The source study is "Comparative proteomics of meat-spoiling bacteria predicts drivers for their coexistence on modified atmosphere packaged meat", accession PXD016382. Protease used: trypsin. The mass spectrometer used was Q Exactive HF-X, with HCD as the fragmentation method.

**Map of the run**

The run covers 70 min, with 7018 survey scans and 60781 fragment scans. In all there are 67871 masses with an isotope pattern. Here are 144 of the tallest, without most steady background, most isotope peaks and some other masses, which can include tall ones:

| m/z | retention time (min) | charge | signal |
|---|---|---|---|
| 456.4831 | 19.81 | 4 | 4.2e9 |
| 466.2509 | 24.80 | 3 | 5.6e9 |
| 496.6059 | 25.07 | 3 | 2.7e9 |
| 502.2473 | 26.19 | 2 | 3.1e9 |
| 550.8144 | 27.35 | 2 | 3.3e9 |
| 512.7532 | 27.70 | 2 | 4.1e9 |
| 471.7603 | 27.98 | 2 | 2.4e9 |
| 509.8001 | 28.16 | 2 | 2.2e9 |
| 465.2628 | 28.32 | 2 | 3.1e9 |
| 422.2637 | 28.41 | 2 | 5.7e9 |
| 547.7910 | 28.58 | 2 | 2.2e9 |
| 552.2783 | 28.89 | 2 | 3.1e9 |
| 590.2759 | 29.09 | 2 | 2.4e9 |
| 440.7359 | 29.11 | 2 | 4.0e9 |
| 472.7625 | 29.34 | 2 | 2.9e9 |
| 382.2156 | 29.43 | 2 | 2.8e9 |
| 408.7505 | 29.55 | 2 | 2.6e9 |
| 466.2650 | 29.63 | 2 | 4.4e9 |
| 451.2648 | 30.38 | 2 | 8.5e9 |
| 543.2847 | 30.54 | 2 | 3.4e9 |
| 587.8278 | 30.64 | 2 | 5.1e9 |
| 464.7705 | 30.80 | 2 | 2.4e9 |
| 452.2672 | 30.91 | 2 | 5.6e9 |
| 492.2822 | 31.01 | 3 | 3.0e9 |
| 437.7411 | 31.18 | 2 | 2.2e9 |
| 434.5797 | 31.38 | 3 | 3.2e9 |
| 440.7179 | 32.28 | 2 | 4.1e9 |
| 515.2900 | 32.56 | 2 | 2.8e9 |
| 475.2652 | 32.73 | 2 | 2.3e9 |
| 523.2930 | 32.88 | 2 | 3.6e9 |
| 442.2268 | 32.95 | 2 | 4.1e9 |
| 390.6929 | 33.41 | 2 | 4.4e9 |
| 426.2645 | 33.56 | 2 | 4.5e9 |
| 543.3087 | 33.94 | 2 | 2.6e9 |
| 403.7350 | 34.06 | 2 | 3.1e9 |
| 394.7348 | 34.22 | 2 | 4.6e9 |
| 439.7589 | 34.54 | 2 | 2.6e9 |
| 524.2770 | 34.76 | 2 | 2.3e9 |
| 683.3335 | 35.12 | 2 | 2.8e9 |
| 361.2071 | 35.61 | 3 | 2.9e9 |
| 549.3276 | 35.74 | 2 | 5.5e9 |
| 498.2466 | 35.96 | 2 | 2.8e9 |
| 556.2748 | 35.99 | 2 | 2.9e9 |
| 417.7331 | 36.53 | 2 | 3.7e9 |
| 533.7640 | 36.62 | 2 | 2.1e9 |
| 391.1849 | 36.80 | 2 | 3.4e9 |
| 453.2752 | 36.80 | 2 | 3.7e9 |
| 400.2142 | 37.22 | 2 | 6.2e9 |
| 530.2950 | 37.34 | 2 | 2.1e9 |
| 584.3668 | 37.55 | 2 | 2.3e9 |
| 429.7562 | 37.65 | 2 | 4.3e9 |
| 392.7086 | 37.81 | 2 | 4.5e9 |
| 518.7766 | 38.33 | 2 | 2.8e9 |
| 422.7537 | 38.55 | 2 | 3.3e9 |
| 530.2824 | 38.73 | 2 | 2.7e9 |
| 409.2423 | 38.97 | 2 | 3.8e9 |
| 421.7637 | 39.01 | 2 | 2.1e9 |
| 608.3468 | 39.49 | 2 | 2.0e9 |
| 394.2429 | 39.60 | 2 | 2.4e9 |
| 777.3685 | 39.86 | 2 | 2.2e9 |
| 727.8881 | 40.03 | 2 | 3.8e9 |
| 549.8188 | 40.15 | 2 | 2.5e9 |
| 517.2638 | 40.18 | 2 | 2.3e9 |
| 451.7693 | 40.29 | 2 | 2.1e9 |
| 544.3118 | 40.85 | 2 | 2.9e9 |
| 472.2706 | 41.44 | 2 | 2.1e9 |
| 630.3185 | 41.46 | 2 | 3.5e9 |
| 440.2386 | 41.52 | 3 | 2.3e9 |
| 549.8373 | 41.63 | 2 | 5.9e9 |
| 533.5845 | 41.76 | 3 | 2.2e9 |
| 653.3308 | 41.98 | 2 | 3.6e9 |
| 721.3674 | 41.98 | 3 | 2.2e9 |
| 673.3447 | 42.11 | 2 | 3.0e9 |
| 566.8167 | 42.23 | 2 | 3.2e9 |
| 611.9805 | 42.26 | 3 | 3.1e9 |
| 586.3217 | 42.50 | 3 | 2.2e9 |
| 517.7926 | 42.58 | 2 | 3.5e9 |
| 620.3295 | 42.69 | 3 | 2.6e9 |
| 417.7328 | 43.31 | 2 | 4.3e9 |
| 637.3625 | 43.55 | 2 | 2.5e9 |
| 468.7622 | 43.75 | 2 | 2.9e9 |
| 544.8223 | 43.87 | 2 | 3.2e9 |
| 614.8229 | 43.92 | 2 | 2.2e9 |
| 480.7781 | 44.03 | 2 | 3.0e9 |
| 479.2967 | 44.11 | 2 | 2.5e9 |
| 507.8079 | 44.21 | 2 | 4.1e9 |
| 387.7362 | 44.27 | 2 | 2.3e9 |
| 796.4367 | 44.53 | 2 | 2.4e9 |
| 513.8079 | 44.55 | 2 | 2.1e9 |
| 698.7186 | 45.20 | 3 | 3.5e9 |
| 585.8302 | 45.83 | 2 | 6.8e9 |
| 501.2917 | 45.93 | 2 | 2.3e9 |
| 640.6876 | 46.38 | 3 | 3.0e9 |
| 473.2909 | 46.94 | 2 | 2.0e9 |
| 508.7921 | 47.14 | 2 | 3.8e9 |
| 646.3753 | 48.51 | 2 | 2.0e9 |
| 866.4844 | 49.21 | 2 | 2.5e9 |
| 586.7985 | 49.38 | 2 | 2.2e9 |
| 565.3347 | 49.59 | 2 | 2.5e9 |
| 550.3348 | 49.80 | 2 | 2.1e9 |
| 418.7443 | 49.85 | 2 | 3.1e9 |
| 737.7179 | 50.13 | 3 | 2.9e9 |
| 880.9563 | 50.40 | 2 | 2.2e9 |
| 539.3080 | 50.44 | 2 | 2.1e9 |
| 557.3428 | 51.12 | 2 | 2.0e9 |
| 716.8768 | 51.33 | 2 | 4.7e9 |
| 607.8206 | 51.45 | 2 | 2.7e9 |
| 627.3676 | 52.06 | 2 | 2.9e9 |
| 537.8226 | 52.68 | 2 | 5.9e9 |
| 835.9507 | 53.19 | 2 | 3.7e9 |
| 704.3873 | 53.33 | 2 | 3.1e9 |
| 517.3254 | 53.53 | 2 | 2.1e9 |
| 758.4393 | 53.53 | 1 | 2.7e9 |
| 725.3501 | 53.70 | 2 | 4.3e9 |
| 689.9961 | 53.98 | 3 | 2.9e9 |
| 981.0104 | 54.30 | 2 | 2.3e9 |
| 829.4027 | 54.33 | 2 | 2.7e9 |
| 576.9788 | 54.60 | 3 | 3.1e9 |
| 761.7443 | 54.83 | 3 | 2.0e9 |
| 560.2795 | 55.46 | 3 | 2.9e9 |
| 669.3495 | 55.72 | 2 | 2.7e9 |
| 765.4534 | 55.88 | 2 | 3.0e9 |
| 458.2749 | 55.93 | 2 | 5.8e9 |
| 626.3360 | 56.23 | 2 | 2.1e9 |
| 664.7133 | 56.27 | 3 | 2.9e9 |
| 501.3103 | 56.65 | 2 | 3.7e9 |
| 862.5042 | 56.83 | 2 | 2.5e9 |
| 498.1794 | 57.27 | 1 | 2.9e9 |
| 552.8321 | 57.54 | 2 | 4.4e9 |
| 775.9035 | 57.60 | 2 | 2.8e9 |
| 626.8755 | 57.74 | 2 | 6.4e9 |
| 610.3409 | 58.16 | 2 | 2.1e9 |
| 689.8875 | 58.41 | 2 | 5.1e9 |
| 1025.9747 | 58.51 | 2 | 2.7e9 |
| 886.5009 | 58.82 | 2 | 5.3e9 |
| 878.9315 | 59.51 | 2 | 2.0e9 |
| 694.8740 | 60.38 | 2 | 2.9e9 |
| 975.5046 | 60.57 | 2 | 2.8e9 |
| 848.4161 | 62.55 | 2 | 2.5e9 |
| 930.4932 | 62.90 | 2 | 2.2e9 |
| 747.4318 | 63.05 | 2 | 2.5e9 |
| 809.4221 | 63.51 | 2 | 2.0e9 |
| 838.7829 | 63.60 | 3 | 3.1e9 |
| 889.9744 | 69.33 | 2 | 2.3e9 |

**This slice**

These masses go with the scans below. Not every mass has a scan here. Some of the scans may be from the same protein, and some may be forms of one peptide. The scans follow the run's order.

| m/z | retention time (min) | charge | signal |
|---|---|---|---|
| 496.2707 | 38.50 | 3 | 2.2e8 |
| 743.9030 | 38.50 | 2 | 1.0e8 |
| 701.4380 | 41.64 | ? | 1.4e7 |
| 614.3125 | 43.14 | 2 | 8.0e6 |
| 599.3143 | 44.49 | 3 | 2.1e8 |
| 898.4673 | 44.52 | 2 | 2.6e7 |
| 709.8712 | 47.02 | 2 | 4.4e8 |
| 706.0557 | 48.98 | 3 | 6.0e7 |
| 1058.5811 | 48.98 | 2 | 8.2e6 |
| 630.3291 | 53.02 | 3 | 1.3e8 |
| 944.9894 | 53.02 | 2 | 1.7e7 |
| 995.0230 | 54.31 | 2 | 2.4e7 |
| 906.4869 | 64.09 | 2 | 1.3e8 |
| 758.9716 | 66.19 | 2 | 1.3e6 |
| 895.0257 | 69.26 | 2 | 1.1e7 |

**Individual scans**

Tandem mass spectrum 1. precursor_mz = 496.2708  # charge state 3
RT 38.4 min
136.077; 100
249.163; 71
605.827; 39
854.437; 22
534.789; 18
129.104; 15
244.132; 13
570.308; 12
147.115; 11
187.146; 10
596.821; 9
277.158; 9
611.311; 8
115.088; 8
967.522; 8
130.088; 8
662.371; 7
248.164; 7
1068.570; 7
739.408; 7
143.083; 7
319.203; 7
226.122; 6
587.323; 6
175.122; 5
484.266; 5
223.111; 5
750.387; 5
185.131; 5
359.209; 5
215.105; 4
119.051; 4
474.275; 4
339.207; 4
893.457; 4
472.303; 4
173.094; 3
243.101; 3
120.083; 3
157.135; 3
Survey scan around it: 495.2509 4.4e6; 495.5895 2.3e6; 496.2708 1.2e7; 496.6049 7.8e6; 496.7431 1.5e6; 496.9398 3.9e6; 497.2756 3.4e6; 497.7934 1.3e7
Match: YIAATIDKYEATK [0.99]
Protein: Phosphoglucomutase (C122C_0454, A0ABP2B375)
Labelled peaks: internal-AA-CO 115.088 | y1-H2O 129.104 | y1-NH3 130.088 | Y immonium 136.077 | internal-AA 143.083 | y1 147.115 | internal-IA-CO 157.135 | internal-AT 173.094 | internal-IA 185.131 | internal-DK 244.132 | y2 248.164 | a2 249.163 | b2 277.158 | y3 319.203 | y8++ 484.266 | y9++ 534.789 | y10++ 570.308 | y11-H2O++ 596.821 | y11++ 605.827 | y5 611.311 | y12++ 662.371 | y6 739.408 | y7 854.437 | y8 967.522 | y9 1068.570

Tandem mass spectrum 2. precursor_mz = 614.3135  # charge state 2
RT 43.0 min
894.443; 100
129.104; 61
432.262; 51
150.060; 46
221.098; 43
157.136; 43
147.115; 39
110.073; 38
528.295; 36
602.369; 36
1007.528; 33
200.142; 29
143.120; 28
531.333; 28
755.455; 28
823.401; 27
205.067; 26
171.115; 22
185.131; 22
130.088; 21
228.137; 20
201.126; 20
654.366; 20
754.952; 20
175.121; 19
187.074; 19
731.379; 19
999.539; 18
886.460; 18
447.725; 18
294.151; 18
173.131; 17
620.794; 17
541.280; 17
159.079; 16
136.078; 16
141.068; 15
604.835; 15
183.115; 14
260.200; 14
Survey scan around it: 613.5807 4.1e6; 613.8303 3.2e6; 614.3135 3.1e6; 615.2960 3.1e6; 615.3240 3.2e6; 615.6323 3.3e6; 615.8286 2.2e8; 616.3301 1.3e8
Match: KPNPEDAAALAM [0.85]; or anything else [0.15]
Protein: Phosphoglucomutase (C122C_0454, A0ABP2B375)
Labelled peaks: y1 150.060 | y2 221.098 | b9++ 447.725 | b8 823.401 | b9 894.443 | b10 1007.528

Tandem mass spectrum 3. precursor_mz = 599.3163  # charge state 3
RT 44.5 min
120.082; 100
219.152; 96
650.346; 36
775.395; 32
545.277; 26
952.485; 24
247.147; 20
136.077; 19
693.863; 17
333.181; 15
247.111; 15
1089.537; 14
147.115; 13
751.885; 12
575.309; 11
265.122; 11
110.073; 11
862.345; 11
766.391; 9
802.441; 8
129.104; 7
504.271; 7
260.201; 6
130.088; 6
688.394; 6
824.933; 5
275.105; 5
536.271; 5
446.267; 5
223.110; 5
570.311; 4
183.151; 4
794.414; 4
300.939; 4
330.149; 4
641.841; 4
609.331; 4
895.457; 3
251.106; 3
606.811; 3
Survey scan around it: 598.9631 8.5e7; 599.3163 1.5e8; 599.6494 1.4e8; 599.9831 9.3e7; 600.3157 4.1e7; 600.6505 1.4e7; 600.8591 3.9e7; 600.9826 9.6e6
Match: FVYSPLHGTGQYIGEK [0.90]
Protein: Phosphoglucomutase (C122C_0454, A0ABP2B375)
Labelled peaks: H immonium 110.073 | F immonium 120.082 | y1-H2O 129.104 | y1-NH3 130.088 | Y immonium 136.077 | y1 147.115 | a2 219.152 | internal-YS-CO 223.110 | b2 247.147 | internal-YS 251.106 | y3 333.181 | y4 446.267 | y10-H2O++ 536.271 | y10++ 545.277 | y5 609.331 | y12++ 650.346 | y13++ 693.863 | b14-H2O++ 751.885 | y14-H2O++ 766.391 | y14++ 775.395 | y7 794.414 | y15++ 824.933 | y8 895.457 | y9 952.485 | y10 1089.537
Likely co-fragmented peptide: EYSDDRNINLADELK (3+, m/z 598.96): y2 260.201 | y4 504.271 | y5 575.309 | y6 688.394 | y7 802.441

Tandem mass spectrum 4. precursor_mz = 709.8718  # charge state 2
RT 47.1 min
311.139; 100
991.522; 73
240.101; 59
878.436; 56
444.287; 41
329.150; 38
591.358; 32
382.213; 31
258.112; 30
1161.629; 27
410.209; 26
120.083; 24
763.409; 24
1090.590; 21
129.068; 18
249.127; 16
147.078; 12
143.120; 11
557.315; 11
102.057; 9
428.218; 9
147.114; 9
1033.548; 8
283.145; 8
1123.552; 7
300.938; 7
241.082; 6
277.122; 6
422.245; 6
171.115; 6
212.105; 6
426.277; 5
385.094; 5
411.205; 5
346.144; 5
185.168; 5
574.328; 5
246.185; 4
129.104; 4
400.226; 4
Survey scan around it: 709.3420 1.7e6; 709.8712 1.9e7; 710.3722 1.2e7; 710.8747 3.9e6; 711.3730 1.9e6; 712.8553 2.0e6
Match: EQAVIDGDFPTVK [0.99]
Protein: Phosphoglucomutase (C122C_0454, A0ABP2B375)
Labelled peaks: a1 102.057 | F immonium 120.083 | y1-H2O 129.104 | internal-AV-CO 143.120 | y1 147.114 | internal-AV 171.115 | b2-H2O 240.101 | b2-NH3 241.082 | y2 246.185 | b2 258.112 | b3-H2O 311.139 | b3 329.150 | a4 400.226 | b4-H2O 410.209 | y4-H2O 426.277 | b4 428.218 | y4 444.287 | y5-NH3 574.328 | y5 591.358 | y7 763.409 | y8 878.436 | y9 991.522 | y10 1090.590 | y11 1161.629

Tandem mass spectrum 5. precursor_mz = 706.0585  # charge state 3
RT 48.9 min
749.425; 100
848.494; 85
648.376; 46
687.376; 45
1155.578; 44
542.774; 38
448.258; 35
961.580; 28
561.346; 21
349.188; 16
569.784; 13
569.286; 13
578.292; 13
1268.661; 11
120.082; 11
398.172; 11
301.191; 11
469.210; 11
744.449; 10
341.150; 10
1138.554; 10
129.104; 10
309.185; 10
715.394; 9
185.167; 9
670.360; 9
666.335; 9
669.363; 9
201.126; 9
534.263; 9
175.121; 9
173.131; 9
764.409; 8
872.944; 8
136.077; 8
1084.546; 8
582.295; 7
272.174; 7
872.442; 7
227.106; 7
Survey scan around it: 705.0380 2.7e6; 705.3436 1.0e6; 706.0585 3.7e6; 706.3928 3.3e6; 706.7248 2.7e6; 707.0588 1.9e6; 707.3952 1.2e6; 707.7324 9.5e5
Match: KETNTLPENGAIVTSIVSSR [0.99]
Protein: Phosphoglucomutase (C122C_0454, A0ABP2B375)
Labelled peaks: internal-VT-CO 173.131 | y1 175.121 | internal-VT 201.126 | internal-PE 227.106 | internal-PEN 341.150 | y3 349.188 | internal-PENG 398.172 | y4 448.258 | internal-PENGA 469.210 | b10-NH3++ 534.263 | b10++ 542.774 | y5 561.346 | b11-H2O++ 569.286 | b11-NH3++ 569.784 | b11++ 578.292 | internal-PENGAI 582.295 | y6 648.376 | b6-H2O 669.363 | b6 687.376 | y14++ 715.394 | y7 749.425 | y8 848.494 | y9 961.580 | b10 1084.546 | b11-NH3 1138.554 | b11 1155.578 | b12 1268.661

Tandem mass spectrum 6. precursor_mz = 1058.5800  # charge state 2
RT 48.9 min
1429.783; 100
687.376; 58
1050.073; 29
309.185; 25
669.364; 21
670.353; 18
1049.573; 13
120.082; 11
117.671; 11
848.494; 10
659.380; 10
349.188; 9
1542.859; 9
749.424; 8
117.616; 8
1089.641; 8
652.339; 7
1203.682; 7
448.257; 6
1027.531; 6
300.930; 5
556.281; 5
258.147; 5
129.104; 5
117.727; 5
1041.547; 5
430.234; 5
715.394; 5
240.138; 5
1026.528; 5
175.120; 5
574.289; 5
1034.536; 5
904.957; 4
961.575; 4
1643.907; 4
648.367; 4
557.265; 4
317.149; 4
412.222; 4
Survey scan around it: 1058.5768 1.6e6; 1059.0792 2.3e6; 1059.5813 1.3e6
Same neutral mass as scan 5, in a different charge state and at about the same time. Recurring here: scan 5's y1, y3, y4, y6, y7, y8, y9 and y14++.
Match: KETNTLPENGAIVTSIVSSR [0.99]
Protein: Phosphoglucomutase (C122C_0454, A0ABP2B375)
Labelled peaks: y1 175.120 | b2-H2O 240.138 | b2 258.147 | internal-TNT 317.149 | y3 349.188 | internal-TNTL 430.234 | y4 448.257 | b5-H2O 556.281 | b5-NH3 557.265 | b5 574.289 | y6 648.367 | a6 659.380 | b6-H2O 669.364 | b6-NH3 670.353 | b6 687.376 | y14++ 715.394 | y7 749.424 | y8 848.494 | y9 961.575 | precursor-H2O++ 1049.573 | precursor-NH3++ 1050.073 | y11 1089.641 | y12 1203.682 | y14 1429.783 | y15 1542.859 | y16 1643.907

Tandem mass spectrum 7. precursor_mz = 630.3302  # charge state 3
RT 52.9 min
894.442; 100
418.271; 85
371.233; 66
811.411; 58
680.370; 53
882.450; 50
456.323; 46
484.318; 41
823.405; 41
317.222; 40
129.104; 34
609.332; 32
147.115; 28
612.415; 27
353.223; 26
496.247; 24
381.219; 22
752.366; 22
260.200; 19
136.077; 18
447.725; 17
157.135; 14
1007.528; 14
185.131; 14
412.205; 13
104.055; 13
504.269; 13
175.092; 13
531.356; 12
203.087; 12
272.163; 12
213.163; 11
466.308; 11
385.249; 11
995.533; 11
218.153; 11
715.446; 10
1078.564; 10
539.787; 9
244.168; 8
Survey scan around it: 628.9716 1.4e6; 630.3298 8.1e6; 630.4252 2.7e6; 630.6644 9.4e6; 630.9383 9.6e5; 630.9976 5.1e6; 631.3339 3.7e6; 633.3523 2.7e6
Against scan 2, the neutral mass is about 661.36 Da heavier. Recurring here: scan 2's b8, b9, b9++ and b10. Moved by the same mass: that scan's y1 to 811.411 (y7 here), y2 to 882.450 (y8 here).
Match: KPNPEDAAALAMAIDYAK [0.99]
Protein: Phosphoglucomutase (C122C_0454, A0ABP2B375)
Labelled peaks: M immonium 104.055 | y1-H2O 129.104 | Y immonium 136.077 | y1 147.115 | internal-AL-CO 157.135 | internal-AM-CO 175.092 | internal-AL 185.131 | internal-AM 203.087 | y2 218.153 | y3 381.219 | b8++ 412.205 | b9++ 447.725 | y4 496.247 | b10++ 504.269 | b11++ 539.787 | y5 609.332 | y6 680.370 | b7 752.366 | y7 811.411 | b8 823.405 | y8 882.450 | b9 894.442 | y9 995.533 | b10 1007.528 | b11 1078.564

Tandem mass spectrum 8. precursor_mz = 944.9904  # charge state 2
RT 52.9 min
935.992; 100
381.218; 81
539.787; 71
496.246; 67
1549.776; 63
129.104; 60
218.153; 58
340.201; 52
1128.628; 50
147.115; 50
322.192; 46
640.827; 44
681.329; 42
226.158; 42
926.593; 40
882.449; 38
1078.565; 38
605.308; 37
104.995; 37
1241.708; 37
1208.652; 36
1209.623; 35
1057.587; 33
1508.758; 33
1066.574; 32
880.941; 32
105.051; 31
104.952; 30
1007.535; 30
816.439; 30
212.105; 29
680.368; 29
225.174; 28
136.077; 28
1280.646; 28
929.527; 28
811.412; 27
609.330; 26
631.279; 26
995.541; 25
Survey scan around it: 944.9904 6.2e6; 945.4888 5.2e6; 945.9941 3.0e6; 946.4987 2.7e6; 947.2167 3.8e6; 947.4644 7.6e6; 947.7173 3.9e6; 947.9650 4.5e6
The same neutral mass as scan 7, at another charge and at about the same time. Shared peaks include that scan's y2, y3, y4, y5, y6, y7, y8 and y9.
Match: KPNPEDAAALAMAIDYAK [0.99]
Protein: Phosphoglucomutase (C122C_0454, A0ABP2B375)
Labelled peaks: y1-H2O 129.104 | Y immonium 136.077 | y1 147.115 | internal-PN 212.105 | y2 218.153 | b2 226.158 | b3-H2O 322.192 | b3 340.201 | y3 381.218 | y4 496.246 | b11++ 539.787 | b12++ 605.308 | y5 609.330 | b13++ 640.827 | y6 680.368 | b6 681.329 | y7 811.412 | y17++ 880.941 | y8 882.449 | precursor-H2O++ 935.992 | y9 995.541 | b10 1007.535 | y10 1066.574 | b11 1078.565 | y12 1208.652 | b13 1280.646 | b15 1508.758 | y15 1549.776
Likely co-fragmented peptide: QIDQYLAQLQQQGISR (2+, m/z 945.01): y7 816.439 | y8 929.527 | y9 1057.587 | y10 1128.628 | y11 1241.708

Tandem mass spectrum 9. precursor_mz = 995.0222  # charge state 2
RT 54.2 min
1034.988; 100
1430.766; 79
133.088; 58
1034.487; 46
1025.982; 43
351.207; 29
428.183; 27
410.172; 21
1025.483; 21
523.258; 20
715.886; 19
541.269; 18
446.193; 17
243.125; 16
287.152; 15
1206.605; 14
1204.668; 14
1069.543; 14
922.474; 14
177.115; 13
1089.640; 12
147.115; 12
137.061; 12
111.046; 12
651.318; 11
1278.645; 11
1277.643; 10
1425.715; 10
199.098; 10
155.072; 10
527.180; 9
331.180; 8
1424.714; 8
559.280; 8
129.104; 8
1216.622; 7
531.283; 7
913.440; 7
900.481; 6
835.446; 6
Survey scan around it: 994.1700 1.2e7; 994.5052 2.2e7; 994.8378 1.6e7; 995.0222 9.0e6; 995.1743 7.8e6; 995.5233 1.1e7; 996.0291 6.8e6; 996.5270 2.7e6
Match: ETNTLPEN[Deamidated]GAIVTSIVSSR [0.60]; or anything else [0.40]
Protein: Phosphoglucomutase (C122C_0454, A0ABP2B375), if the peptide is right
Labelled peaks: y3-H2O 331.180 | b4-H2O 428.183 | b4 446.193 | a5 531.283 | b5-H2O 541.269 | b5 559.280 | y14++ 715.886 | y11 1089.640 | y12 1204.668 | y14 1430.766

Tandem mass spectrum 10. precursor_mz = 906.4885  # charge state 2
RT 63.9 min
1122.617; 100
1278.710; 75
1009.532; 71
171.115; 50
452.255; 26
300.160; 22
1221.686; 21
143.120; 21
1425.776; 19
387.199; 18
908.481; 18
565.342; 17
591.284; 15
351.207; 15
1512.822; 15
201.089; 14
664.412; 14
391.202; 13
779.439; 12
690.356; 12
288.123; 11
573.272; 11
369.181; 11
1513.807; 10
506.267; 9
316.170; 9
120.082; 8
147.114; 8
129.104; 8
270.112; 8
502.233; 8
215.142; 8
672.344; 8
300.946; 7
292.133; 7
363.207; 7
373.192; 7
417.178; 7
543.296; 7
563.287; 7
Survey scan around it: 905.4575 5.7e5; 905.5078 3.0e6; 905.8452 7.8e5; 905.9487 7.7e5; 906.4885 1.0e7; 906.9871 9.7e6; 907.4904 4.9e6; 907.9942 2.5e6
Match: VAESFGVITEDVLTGFK [0.99]
Protein: Phosphoglucomutase (C122C_0454, A0ABP2B375)
Labelled peaks: F immonium 120.082 | y1-H2O 129.104 | a2 143.120 | y1 147.114 | b2 171.115 | internal-AE 201.089 | internal-IT 215.142 | internal-AES-H2O 270.112 | internal-AES 288.123 | internal-SFG 292.133 | b3 300.160 | y3 351.207 | b4-H2O 369.181 | internal-SFGV 391.202 | y4 452.255 | a6 563.287 | y5 565.342 | b6-H2O 573.272 | b6 591.284 | y6 664.412 | b7-H2O 672.344 | b7 690.356 | y7 779.439 | y8 908.481 | y9 1009.532 | y10 1122.617 | y11 1221.686 | y12 1278.710 | y13 1425.776 | y14 1512.822

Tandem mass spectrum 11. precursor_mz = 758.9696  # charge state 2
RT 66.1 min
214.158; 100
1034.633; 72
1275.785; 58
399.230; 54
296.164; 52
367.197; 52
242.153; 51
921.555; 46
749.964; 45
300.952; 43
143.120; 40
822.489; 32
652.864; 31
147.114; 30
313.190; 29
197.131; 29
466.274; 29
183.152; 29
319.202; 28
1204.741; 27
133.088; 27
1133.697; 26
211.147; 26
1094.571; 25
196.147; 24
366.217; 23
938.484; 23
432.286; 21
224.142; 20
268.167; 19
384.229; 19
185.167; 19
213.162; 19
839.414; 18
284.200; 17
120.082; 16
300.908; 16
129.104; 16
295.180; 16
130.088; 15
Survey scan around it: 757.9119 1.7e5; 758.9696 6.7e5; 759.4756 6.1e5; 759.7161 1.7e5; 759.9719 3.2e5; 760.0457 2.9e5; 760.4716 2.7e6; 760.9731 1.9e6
Match: QIAAVLVNYLLTAK [0.99]
Protein: Phosphoglucomutase (C122C_0454, A0ABP2B375)
Labelled peaks: y1-H2O 129.104 | y1-NH3 130.088 | y1 147.114 | internal-VL-CO 185.167 | internal-VL 213.162 | a2 214.158 | b2-H2O 224.142 | b2 242.153 | internal-AVL 284.200 | b3-H2O 295.180 | b3-NH3 296.164 | b3 313.190 | y3 319.202 | b4-H2O 366.217 | b4-NH3 367.197 | b4 384.229 | y4 432.286 | b5-NH3 466.274 | precursor-H2O++ 749.964 | y7 822.489 | y8 921.555 | y9 1034.633 | y10 1133.697 | y11 1204.741 | y12 1275.785

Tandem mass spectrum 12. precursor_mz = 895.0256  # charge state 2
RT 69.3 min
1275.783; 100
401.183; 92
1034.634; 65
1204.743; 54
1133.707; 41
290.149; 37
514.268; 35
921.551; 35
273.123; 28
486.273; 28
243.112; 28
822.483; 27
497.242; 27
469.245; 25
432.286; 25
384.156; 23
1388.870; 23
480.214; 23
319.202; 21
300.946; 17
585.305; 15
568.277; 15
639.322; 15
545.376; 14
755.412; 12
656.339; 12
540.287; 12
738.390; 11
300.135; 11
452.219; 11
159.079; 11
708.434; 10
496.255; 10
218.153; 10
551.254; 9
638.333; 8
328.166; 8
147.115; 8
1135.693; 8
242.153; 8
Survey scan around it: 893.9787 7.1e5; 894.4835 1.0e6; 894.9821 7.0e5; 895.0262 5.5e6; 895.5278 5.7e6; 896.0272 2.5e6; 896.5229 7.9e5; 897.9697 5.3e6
Against scan 11, the neutral mass is about 272.11 Da heavier. Shared peaks include scan 11's y3, y4, y7, y8, y9, y10, y11 and y12. Moved by the same mass: that scan's b2 to 514.268 (b5 here), b3 to 585.305 (b6 here), b4 to 656.339 (b7 here).
Match: TGNQIAAVLVNYLLTAK [0.99]
Protein: Phosphoglucomutase (C122C_0454, A0ABP2B375)
Labelled peaks: y1 147.115 | b2 159.079 | y2 218.153 | internal-QI 242.153 | internal-NQ 243.112 | b3 273.123 | internal-GNQ 300.135 | y3 319.202 | b4-NH3 384.156 | b4 401.183 | y4 432.286 | a5 486.273 | b5-H2O 496.255 | b5-NH3 497.242 | b5 514.268 | y5 545.376 | b6-NH3 568.277 | b6 585.305 | b7-H2O 638.333 | b7-NH3 639.322 | b7 656.339 | y6 708.434 | b8-NH3 738.390 | b8 755.412 | y7 822.483 | y8 921.551 | y9 1034.634 | y10 1133.707 | y11 1204.743 | y12 1275.783 | y13 1388.870

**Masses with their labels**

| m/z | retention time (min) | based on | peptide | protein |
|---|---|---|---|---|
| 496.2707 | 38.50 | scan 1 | YIAATIDKYEATK | Phosphoglucomutase (A0ABP2B375) |
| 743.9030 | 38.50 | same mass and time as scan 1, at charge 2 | YIAATIDKYEATK | Phosphoglucomutase (A0ABP2B375) |
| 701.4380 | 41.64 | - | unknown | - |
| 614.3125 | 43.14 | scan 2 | KPNPEDAAALAM | Phosphoglucomutase (A0ABP2B375) |
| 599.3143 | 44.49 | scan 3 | FVYSPLHGTGQYIGEK | Phosphoglucomutase (A0ABP2B375) |
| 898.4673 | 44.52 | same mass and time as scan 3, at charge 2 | FVYSPLHGTGQYIGEK | Phosphoglucomutase (A0ABP2B375) |
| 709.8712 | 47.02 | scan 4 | EQAVIDGDFPTVK | Phosphoglucomutase (A0ABP2B375) |
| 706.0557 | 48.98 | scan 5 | KETNTLPENGAIVTSIVSSR | Phosphoglucomutase (A0ABP2B375) |
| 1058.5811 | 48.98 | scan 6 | KETNTLPENGAIVTSIVSSR | Phosphoglucomutase (A0ABP2B375) |
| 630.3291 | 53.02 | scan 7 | KPNPEDAAALAMAIDYAK | Phosphoglucomutase (A0ABP2B375) |
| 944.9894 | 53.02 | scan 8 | KPNPEDAAALAMAIDYAK | Phosphoglucomutase (A0ABP2B375) |
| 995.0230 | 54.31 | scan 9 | ETNTLPEN[Deamidated]GAIVTSIVSSR (uncertain) | Phosphoglucomutase (A0ABP2B375), if the peptide is right |
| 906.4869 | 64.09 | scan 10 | VAESFGVITEDVLTGFK | Phosphoglucomutase (A0ABP2B375) |
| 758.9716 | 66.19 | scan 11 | QIAAVLVNYLLTAK | Phosphoglucomutase (A0ABP2B375) |
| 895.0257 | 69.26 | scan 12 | TGNQIAAVLVNYLLTAK | Phosphoglucomutase (A0ABP2B375) |

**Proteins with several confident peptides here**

- Scans 1, 2, 3, 4, 5, 6, 7, 8, 10, 11 and 12: 9 peptides of Phosphoglucomutase (C122C_0454, A0ABP2B375). These scans cover residues 226-241, 256-286, 318-354 and 359-388 of its 566 residues. Scan 9 may belong here too.